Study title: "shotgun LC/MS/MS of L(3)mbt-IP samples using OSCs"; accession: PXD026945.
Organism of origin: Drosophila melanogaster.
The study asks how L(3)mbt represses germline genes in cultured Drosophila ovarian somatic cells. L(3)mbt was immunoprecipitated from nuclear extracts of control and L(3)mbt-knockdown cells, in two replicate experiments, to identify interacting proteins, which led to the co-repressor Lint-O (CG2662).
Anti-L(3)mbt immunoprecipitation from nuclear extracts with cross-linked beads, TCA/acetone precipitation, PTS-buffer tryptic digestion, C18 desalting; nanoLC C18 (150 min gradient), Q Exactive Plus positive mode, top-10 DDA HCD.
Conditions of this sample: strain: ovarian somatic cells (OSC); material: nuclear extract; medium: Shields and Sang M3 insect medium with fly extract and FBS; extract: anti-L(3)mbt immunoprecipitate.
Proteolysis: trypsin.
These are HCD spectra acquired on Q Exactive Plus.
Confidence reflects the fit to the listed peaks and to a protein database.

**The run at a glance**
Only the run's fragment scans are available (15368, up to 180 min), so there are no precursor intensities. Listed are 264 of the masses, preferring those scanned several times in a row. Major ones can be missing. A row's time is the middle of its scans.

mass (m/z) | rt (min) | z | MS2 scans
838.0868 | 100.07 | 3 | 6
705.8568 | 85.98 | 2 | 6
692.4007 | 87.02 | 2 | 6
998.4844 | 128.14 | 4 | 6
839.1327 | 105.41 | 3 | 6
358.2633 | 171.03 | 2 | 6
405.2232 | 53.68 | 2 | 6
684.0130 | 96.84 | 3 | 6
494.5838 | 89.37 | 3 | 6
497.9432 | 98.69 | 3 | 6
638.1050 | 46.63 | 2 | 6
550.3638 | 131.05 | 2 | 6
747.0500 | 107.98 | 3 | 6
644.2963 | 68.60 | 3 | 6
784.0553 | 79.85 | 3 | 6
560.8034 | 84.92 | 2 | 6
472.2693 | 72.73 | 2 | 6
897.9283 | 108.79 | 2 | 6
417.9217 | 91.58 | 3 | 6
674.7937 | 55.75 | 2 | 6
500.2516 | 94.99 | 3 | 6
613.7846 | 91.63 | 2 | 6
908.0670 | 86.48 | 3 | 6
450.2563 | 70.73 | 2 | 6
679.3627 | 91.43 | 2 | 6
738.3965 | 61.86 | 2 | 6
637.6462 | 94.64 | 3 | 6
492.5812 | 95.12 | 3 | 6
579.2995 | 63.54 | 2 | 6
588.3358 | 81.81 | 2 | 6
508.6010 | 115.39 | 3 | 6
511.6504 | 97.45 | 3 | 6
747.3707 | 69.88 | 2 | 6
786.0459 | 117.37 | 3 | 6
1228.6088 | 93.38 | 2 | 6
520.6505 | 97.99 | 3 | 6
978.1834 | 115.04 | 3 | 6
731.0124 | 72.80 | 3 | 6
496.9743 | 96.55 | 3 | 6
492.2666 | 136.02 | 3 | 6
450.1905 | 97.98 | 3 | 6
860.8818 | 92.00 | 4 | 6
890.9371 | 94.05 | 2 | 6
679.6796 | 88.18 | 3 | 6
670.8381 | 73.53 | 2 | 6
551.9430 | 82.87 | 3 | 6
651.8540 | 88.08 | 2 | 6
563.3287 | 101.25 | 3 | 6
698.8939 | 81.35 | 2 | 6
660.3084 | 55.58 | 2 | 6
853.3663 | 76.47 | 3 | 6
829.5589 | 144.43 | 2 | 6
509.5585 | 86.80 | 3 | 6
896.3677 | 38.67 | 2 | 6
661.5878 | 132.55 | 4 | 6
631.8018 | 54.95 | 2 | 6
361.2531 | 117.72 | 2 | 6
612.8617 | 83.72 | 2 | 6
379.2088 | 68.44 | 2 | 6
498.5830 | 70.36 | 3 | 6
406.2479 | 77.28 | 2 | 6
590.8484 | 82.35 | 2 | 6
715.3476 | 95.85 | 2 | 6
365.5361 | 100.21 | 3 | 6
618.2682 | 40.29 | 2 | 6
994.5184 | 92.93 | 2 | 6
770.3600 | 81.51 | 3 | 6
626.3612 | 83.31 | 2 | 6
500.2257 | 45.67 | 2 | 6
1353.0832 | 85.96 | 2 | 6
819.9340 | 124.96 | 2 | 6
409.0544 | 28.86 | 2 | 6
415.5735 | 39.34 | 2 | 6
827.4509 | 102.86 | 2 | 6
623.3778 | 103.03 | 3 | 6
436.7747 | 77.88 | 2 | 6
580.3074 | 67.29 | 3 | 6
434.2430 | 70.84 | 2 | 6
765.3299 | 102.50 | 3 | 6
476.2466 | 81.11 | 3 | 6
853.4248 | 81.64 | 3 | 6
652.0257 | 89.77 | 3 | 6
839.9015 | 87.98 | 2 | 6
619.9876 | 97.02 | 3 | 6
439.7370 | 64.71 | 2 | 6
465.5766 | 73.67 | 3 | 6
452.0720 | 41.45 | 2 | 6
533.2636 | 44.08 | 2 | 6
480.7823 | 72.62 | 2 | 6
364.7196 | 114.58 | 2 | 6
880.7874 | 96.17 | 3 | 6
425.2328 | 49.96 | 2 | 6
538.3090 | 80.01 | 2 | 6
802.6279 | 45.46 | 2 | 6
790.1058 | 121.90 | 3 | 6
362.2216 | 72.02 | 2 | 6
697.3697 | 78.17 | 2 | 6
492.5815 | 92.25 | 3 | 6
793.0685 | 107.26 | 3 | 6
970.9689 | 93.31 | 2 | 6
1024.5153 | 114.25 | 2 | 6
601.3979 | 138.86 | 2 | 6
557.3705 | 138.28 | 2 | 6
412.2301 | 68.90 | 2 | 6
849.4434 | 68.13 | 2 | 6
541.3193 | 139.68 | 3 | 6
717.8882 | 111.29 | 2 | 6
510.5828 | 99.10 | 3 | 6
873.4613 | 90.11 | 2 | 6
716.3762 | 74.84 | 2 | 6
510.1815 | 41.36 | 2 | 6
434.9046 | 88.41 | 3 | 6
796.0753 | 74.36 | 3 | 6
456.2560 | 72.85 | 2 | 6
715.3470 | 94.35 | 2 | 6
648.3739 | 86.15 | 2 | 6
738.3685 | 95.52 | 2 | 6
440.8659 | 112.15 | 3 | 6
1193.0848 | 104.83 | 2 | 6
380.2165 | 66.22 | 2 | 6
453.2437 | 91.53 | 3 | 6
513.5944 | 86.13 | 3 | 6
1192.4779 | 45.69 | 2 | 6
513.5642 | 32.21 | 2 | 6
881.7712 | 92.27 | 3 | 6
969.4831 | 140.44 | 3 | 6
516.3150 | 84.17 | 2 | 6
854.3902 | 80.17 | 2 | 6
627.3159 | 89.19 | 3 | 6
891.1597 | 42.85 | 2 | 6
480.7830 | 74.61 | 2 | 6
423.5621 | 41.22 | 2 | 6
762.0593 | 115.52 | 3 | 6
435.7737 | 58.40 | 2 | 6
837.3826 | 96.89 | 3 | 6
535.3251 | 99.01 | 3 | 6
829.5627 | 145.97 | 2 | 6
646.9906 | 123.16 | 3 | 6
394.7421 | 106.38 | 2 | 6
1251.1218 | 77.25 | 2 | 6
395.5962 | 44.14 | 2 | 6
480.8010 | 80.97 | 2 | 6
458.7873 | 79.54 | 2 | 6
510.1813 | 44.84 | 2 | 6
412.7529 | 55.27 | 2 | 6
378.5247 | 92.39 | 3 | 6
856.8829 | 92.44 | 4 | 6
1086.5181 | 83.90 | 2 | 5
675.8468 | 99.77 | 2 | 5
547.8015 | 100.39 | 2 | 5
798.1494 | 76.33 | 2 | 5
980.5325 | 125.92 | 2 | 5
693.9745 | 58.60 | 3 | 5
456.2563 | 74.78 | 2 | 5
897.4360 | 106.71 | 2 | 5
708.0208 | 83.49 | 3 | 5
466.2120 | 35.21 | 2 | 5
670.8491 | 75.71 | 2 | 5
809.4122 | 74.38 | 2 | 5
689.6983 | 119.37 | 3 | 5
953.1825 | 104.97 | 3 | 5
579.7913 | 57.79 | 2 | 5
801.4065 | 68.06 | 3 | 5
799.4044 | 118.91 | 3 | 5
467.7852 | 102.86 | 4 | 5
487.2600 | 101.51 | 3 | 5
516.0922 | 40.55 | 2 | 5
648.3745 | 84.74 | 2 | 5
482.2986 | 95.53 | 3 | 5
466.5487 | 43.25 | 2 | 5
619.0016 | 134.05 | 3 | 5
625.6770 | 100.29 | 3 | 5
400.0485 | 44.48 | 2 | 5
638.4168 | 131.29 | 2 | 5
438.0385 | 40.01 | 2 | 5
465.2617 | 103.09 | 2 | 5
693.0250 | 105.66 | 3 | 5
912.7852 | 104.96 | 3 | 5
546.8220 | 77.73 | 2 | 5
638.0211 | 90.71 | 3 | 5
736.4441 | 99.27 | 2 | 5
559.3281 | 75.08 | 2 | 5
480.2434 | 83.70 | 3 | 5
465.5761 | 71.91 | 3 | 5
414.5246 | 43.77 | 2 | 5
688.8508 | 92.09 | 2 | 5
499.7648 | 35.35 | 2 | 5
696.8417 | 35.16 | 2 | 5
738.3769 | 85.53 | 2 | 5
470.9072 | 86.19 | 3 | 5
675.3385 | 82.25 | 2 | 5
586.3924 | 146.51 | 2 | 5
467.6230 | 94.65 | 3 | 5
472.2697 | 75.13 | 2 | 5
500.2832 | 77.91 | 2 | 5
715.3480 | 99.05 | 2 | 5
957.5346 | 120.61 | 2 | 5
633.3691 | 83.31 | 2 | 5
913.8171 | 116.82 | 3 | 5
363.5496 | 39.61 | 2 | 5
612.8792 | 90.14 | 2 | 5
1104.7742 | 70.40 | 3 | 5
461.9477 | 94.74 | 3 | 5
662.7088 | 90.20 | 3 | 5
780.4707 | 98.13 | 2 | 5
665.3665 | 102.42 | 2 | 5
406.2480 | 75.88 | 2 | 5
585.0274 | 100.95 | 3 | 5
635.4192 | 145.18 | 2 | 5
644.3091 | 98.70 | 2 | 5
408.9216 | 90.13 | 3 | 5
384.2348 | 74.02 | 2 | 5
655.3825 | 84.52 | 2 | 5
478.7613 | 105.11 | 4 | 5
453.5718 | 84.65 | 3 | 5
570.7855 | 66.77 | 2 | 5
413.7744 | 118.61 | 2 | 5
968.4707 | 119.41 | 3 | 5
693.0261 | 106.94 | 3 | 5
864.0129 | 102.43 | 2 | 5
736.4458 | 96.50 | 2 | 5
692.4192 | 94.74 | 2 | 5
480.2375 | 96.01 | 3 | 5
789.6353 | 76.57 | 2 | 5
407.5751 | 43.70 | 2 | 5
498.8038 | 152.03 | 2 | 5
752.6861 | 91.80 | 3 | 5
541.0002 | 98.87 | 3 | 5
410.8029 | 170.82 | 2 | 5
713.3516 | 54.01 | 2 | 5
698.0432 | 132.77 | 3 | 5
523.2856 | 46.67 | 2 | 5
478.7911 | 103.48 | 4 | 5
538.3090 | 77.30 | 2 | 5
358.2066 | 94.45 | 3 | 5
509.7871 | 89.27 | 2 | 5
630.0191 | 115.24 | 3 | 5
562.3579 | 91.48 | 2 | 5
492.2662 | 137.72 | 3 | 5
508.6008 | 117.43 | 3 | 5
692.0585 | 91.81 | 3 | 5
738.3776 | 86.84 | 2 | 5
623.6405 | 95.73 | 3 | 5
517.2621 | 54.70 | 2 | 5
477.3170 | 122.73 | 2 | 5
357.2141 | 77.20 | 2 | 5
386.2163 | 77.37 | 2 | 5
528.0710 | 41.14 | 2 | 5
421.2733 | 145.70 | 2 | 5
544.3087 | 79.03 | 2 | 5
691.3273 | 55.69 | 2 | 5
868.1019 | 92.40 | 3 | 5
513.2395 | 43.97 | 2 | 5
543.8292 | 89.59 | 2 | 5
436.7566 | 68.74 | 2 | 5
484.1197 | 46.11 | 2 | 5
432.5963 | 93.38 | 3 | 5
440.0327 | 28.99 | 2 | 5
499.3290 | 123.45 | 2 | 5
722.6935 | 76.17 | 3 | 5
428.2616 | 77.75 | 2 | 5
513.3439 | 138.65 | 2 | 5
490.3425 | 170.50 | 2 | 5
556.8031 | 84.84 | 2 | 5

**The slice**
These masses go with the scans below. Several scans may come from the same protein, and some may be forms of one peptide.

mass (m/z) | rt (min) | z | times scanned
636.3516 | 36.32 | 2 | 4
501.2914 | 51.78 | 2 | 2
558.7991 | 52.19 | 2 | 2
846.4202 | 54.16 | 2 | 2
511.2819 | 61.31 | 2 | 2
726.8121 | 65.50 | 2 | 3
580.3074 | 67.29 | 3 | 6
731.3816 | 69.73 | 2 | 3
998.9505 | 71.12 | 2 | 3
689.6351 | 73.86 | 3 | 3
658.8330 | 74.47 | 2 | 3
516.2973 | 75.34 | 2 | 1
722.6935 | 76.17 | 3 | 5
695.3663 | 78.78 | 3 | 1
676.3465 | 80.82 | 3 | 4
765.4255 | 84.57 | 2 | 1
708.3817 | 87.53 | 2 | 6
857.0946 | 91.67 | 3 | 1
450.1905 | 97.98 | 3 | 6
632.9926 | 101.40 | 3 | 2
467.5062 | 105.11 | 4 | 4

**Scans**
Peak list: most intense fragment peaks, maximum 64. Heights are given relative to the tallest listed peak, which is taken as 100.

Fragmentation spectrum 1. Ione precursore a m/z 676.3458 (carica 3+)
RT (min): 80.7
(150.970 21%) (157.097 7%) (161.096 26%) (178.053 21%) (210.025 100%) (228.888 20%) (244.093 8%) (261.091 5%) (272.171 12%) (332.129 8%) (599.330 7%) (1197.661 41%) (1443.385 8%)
Peptide matches:
* GVDQAEMVPSSVANEKIPR, probability 0.60
From: Heterochromatin protein 1 (Su(var)205, P05205), if the peptide is right
Assignments:
b2 157.10
y2 272.17
int. AEM 332.13
y11^2+ 599.33
y11 1197.66

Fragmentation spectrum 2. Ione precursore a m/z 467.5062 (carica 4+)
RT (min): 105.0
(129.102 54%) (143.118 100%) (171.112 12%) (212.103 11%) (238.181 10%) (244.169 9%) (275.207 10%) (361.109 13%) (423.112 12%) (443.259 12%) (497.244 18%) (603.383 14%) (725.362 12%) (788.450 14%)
Peptide matches:
* AVPRQDIDSPNAGATVKK, probability 0.90
From: Heterogeneous nuclear ribonucleoprotein A1 (Hrb98DE, P07909)
Assignments:
y1-H2O 129.10
a2 143.12
b2 171.11
int. PN 212.10
y2 275.21
y9^2+ 443.26
int. PRQD 497.24
y6 603.38
y8 788.45

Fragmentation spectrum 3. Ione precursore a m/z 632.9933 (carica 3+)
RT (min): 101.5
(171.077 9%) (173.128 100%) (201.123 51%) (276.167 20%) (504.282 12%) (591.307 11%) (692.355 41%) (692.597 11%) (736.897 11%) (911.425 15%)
Peptide matches:
* SLLSTEKDISMTSVETR, probability 0.90
From: Regulatory protein zeste (prod, Q7JNE1)
Assignments:
a2 173.13
b2 201.12
y2 276.17
y4 504.28
y5 591.31
y6 692.36

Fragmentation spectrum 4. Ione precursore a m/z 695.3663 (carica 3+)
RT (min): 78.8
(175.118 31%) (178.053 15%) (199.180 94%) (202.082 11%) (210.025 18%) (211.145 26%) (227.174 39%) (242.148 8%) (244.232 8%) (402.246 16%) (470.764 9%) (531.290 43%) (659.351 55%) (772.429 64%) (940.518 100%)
Peptide matches:
* LLSSSPLMSNNPALQEQVR, probability 0.90
From: Ubiquilin-like protein (Ubqn, Q9VWD9)
Assignments:
y1 175.12
a2 199.18
int. SN 202.08
int. PL 211.15
b2 227.17
int. LQ 242.15
y3 402.25
y8^2+ 470.76
y4 531.29
y5 659.35
y6 772.43
y8 940.52

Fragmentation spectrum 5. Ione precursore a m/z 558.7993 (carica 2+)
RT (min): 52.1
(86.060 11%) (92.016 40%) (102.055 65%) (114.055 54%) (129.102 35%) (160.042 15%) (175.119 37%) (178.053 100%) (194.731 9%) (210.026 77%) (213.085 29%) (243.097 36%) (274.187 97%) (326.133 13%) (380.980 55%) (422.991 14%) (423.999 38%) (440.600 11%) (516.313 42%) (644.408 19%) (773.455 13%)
Peptide matches:
* [Acetyl]-AETEKIEVR, probability 0.99
From: RuvB-like helicase 2 (rept, Q9V3K3)
Assignments:
a1 86.06
imm(E) 102.06
b1 114.06
y1 175.12
b2 243.10
y2 274.19
b3-H2O 326.13
y4 516.31
y5 644.41
y6 773.46

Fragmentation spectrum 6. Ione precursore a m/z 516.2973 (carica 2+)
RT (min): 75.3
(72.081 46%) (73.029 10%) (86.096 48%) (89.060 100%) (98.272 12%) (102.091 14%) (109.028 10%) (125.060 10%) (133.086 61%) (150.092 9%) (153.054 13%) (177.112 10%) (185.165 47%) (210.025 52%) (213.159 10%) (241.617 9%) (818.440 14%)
Peptide matches: unidentified

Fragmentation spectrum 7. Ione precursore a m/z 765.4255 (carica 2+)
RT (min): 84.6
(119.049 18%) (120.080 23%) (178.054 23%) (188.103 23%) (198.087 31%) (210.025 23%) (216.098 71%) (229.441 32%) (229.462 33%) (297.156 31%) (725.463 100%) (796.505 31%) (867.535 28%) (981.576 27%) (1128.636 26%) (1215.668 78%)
Peptide matches:
* NTVSFNAAPIVGLAR, probability 0.99
From: LD47540p (l(2)k09848, Q7K4B2)
Assignments:
imm(F) 120.08
a2 188.10
b2-H2O 198.09
b2 216.10
b3-H2O 297.16
y7 725.46
y8 796.51
y9 867.54
y10 981.58
y11 1128.64
y12 1215.67

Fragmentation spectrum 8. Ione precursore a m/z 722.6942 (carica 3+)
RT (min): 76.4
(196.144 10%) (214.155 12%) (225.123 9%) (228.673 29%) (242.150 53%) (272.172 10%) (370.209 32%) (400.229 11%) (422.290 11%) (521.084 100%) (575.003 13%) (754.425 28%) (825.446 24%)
Peptide matches:
* IQQILDDADEAEAPKEQPR, probability 0.90
From: Insulator binding factor 1, isoform A (Ibf1, Q9VHG5)
Assignments:
a2 214.16
b2-NH3 225.12
b2 242.15
y2 272.17
b3 370.21
y3 400.23
y6 754.43

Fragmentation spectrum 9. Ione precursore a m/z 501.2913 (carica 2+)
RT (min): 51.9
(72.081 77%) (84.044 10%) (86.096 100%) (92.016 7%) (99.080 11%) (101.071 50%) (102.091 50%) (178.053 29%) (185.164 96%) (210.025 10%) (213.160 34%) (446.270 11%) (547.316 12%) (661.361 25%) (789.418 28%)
Peptide matches:
* VLQNTALSR, probability 0.99
From: Insulator binding factor 1, isoform A (Ibf1, Q9VHG5)
Assignments:
imm(V) 72.08
imm(Q-NH3) 84.04
imm(L/I) 86.10
imm(Q) 101.07
a2 185.16
b2 213.16
y4 446.27
y5 547.32
y6 661.36
y7 789.42

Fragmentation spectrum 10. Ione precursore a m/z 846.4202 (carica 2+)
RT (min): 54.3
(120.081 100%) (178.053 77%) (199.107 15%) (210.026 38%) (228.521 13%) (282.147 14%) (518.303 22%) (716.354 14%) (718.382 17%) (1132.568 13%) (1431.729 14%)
Peptide matches:
* [Acetyl]-AFPTTSAQQAETNRK, probability 0.90
From: SOSS complex subunit C homolog (CG42374, B7Z073)
Assignments:
imm(F) 120.08
int. PT 199.11
y4 518.30
y6 718.38
y10 1132.57

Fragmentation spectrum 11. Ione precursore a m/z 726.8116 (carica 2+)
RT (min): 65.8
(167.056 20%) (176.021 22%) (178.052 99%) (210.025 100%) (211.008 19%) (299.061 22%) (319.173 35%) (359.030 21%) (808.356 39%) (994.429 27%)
Peptide matches:
* AGENSWTC[Carbamidomethyl]LDGSR, probability 0.90
From: Glucosidase 2 subunit beta (GCS2beta, Q9VJD1)
Assignments:
y3 319.17
y7 808.36
y8 994.43

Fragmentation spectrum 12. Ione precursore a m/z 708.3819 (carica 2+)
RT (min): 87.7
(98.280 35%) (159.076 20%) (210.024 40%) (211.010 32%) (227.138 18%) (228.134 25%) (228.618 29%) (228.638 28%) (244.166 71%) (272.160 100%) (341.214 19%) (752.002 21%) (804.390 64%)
Peptide matches:
* SAIINISC[Carbamidomethyl]ALEPK, probability 0.90
From: Glucosidase 2 subunit beta (GCS2beta, Q9VJD1)
Assignments:
b2 159.08
y2-NH3 227.14
int. IN 228.13
y2 244.17
b3 272.16
y7 804.39

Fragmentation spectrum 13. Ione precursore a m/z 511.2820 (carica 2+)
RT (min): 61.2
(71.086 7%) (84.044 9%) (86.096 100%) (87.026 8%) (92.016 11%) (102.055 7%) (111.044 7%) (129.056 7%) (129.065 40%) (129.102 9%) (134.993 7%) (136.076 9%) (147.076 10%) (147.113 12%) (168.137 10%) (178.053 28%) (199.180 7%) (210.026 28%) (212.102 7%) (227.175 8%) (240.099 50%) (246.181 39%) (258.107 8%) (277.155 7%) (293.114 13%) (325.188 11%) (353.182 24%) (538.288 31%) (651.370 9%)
Peptide matches:
* EQIIYEVK, probability 0.98
From: Regulatory protein zeste (prod, Q7JNE1)
Assignments:
imm(E-H2O) 84.04
imm(L/I) 86.10
a1 102.06
y1-H2O 129.10
imm(Y) 136.08
y1 147.11
int. II-CO 199.18
int. II 227.18
b2-H2O 240.10
y2 246.18
b2 258.11
int. IY 277.16
int. YE 293.11
b3-H2O 353.18
y4 538.29
y5 651.37

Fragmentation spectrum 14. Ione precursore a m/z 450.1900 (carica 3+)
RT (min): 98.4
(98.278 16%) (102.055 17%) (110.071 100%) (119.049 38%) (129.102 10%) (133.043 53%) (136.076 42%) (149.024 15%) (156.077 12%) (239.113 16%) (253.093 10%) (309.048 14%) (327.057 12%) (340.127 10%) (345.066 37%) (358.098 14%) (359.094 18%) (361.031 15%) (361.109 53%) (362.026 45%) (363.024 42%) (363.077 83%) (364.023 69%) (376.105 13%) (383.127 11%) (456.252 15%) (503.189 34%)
Peptide matches:
* THTGERPFEC[Carbamidomethyl]D, probability 0.60
From: GM06363p (Q8T3J5), if the peptide is right
Assignments:
imm(E) 102.06
imm(H) 110.07
imm(C(cam)) 133.04
b2 239.11

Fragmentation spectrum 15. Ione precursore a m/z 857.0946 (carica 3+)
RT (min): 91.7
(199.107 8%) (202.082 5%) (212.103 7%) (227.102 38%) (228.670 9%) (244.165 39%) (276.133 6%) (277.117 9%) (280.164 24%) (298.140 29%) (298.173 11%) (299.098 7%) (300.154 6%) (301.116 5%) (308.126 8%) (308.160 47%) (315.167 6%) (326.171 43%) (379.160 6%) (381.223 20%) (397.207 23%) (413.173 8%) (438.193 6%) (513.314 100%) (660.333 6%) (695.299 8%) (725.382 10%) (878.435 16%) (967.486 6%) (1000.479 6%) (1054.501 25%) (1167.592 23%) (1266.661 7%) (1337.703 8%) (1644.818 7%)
Peptide matches:
* [Gln->pyro-Glu]-QTIADNSLVGSYAVLSNQGGMVHPK, probability 0.90
From: Eukaryotic translation initiation factor 6 (eIF6, P56538)
Assignments:
int. NS 202.08
y2 244.17
a3 298.17
int. IAD 300.15
int. ADN 301.12
int. GSY 308.13
b3-H2O 308.16
int. NSL 315.17
b3 326.17
int. GSYA 379.16
y3 381.22
b4 397.21
b7-H2O 695.30
y7 725.38
y9 967.49
y10 1054.50
y11 1167.59
y12 1266.66
y13 1337.70
y16 1644.82

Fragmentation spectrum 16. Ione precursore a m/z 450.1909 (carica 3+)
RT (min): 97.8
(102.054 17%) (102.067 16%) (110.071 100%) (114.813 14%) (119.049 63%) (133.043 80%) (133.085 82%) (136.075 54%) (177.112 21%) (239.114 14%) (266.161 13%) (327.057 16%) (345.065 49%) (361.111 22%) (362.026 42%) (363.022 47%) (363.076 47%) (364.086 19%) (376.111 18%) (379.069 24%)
Peptide matches:
* THTGERPFEC[Carbamidomethyl]D, probability 0.60
From: GM06363p (Q8T3J5), if the peptide is right
Assignments:
imm(E) 102.05
imm(H) 110.07
imm(C(cam)) 133.04
b2 239.11

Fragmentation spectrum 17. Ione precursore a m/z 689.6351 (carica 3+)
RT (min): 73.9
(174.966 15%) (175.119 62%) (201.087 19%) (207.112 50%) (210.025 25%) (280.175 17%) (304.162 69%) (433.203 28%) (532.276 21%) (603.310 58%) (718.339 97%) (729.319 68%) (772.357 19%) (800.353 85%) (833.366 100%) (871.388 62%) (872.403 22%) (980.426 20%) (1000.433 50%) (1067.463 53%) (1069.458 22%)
Peptide matches:
* [Acetyl]-VDRSDNAAESFDDAVEER, probability 0.99
From: Chromatin assembly factor 1 p55 subunit (Caf1-55, Q24572)
Assignments:
y1 175.12
int. AE 201.09
b3^2+ 207.11
y2 304.16
y3 433.20
y4 532.28
y5 603.31
y6 718.34
b6 729.32
a7 772.36
b7 800.35
y7 833.37
b8 871.39
y8 980.43
b9 1000.43
y9 1067.46
b10-H2O 1069.46

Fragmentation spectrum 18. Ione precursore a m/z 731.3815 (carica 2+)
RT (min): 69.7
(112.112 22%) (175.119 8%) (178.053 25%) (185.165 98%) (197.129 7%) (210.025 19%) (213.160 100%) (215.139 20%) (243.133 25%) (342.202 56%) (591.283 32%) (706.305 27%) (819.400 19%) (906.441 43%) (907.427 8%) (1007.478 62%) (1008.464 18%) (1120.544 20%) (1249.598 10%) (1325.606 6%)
Peptide matches:
* VLEITSLDSNSQR, probability 0.99
From: AT12489p (CG5180, Q8T479)
Assignments:
y1 175.12
a2 185.17
int. IT-H2O 197.13
b2 213.16
int. IT 215.14
int. LE 243.13
b3 342.20
y5 591.28
y6 706.31
y7 819.40
y8 906.44
y9 1007.48
y10 1120.54
y11 1249.60

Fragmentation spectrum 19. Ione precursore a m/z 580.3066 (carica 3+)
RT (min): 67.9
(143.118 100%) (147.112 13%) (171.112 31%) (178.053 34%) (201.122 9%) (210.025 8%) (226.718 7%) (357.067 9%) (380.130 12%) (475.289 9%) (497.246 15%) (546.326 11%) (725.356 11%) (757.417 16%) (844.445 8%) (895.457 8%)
Compared with scan 2, this peptide measures about 128.10 Da lighter. Shared peaks include scan 2's b2. Shifted by that mass: that scan's y2 to 147.11 (y1 here), y6 to 475.29 (y5 here).
Peptide matches:
* AVPRQDIDSPNAGATVK, probability 0.90
From: Heterogeneous nuclear ribonucleoprotein A1 (Hrb98DE, P07909)
Assignments:
a2 143.12
y1 147.11
b2 171.11
y4-NH3^2+ 201.12
y5 475.29
int. PRQD 497.25
y6 546.33
int. PRQDID 725.36
y8 757.42
y9 844.45
b8 895.46

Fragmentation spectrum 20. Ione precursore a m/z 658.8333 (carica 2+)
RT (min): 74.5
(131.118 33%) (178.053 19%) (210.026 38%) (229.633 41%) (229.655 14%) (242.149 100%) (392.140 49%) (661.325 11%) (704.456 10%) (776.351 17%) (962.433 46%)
Peptide matches:
* LQIWDTAGQER, probability 0.45
* LQLWDTAGQER, probability 0.45
From: Ras-related protein Rab-26 (Rab26, Q9VP48) (or a close relative)
Assignments (top candidate):
b2 242.15
y6 661.33
y7 776.35
y8 962.43

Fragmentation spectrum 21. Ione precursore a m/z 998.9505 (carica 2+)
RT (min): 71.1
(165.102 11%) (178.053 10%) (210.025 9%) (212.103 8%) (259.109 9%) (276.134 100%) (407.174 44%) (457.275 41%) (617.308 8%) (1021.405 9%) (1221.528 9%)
Peptide matches:
* FQMIQQTVC[Carbamidomethyl]DEC[Carbamidomethyl]PNVK, probability 0.90
From: DnaJ homolog shv (shv, Q9VPQ2)
Assignments:
int. PN 212.10
b2-NH3 259.11
b2 276.13
b3 407.17
y4 457.28
y5 617.31
y8 1021.41
y10 1221.53

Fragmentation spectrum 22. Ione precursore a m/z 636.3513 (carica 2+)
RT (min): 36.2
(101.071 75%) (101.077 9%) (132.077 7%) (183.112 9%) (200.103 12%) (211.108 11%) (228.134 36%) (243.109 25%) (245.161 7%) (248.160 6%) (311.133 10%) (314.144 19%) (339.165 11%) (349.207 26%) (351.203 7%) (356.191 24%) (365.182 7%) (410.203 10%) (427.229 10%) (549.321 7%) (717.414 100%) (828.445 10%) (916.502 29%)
Peptide matches:
* LNQAQPATVTTK, probability 0.99
From: Eukaryotic translation initiation factor 6 (eIF6, P56538)
Assignments:
imm(Q) 101.07
int. QA 200.10
b2-NH3 211.11
b2 228.13
int. NQ 243.11
y2 248.16
int. NQA 314.14
b3-NH3 339.17
y3 349.21
b3 356.19
b4-NH3 410.20
b4 427.23
y5 549.32
y7 717.41
y8-NH3 828.45
y9 916.50

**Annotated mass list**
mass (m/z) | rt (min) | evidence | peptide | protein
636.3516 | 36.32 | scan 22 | LNQAQPATVTTK | eIF6
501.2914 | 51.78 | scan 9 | VLQNTALSR | Ibf1
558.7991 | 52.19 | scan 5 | [Acetyl]-AETEKIEVR | rept
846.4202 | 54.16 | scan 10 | [Acetyl]-AFPTTSAQQAETNRK | CG42374
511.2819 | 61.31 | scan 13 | EQIIYEVK | prod
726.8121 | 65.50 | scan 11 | AGENSWTC[Carbamidomethyl]LDGSR | GCS2beta
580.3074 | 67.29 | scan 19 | AVPRQDIDSPNAGATVK | Hrb98DE
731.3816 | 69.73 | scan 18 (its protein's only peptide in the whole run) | VLEITSLDSNSQR | AT12489p (Q8T479) (rests on one peptide)
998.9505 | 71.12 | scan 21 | FQMIQQTVC[Carbamidomethyl]DEC[Carbamidomethyl]PNVK | shv
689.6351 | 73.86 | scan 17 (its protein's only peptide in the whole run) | [Acetyl]-VDRSDNAAESFDDAVEER | Caf1-55 (rests on one peptide)
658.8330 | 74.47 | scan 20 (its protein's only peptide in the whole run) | LQIWDTAGQER (I or L uncertain) | Rab26 (or a close relative) (rests on one peptide)
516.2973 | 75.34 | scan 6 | unassigned | -
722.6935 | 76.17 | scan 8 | IQQILDDADEAEAPKEQPR | Ibf1
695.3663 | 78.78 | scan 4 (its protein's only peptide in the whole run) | LLSSSPLMSNNPALQEQVR | Ubqn (rests on one peptide)
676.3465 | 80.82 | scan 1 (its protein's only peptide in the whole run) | GVDQAEMVPSSVANEKIPR (uncertain) | Su(var)205, if the peptide is right (rests on one peptide)
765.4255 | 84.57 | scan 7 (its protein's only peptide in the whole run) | NTVSFNAAPIVGLAR | LD47540p (Q7K4B2) (rests on one peptide)
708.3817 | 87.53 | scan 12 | SAIINISC[Carbamidomethyl]ALEPK | GCS2beta
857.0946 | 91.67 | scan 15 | [Gln->pyro-Glu]-QTIADNSLVGSYAVLSNQGGMVHPK | eIF6
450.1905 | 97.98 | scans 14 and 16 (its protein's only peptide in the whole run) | THTGERPFEC[Carbamidomethyl]D (uncertain) | GM06363p (Q8T3J5), if the peptide is right (rests on one peptide)
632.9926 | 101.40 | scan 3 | SLLSTEKDISMTSVETR | prod
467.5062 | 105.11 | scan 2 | AVPRQDIDSPNAGATVKK | Hrb98DE

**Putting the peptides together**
- Scans 2 and 19: 2 peptides of Heterogeneous nuclear ribonucleoprotein A1 (Hrb98DE, P07909). These scans cover residues 106-123 of its 365 residues.
- Scans 3 and 13: 2 peptides of Regulatory protein zeste (prod, Q7JNE1). These scans cover residues 87-103 and 264-271 of its 346 residues.
- Scans 8 and 9: 2 peptides of Insulator binding factor 1, isoform A (Ibf1, Q9VHG5). These scans cover residues 34-42 and 101-119 of its 242 residues.
- Scans 11 and 12: 2 peptides of Glucosidase 2 subunit beta (GCS2beta, Q9VJD1). These scans cover residues 47-59 and 498-510 of its 548 residues.
- Scans 15 and 22: 2 peptides of Eukaryotic translation initiation factor 6 (eIF6, P56538). These scans cover residues 140-164 and 224-235 of its 245 residues.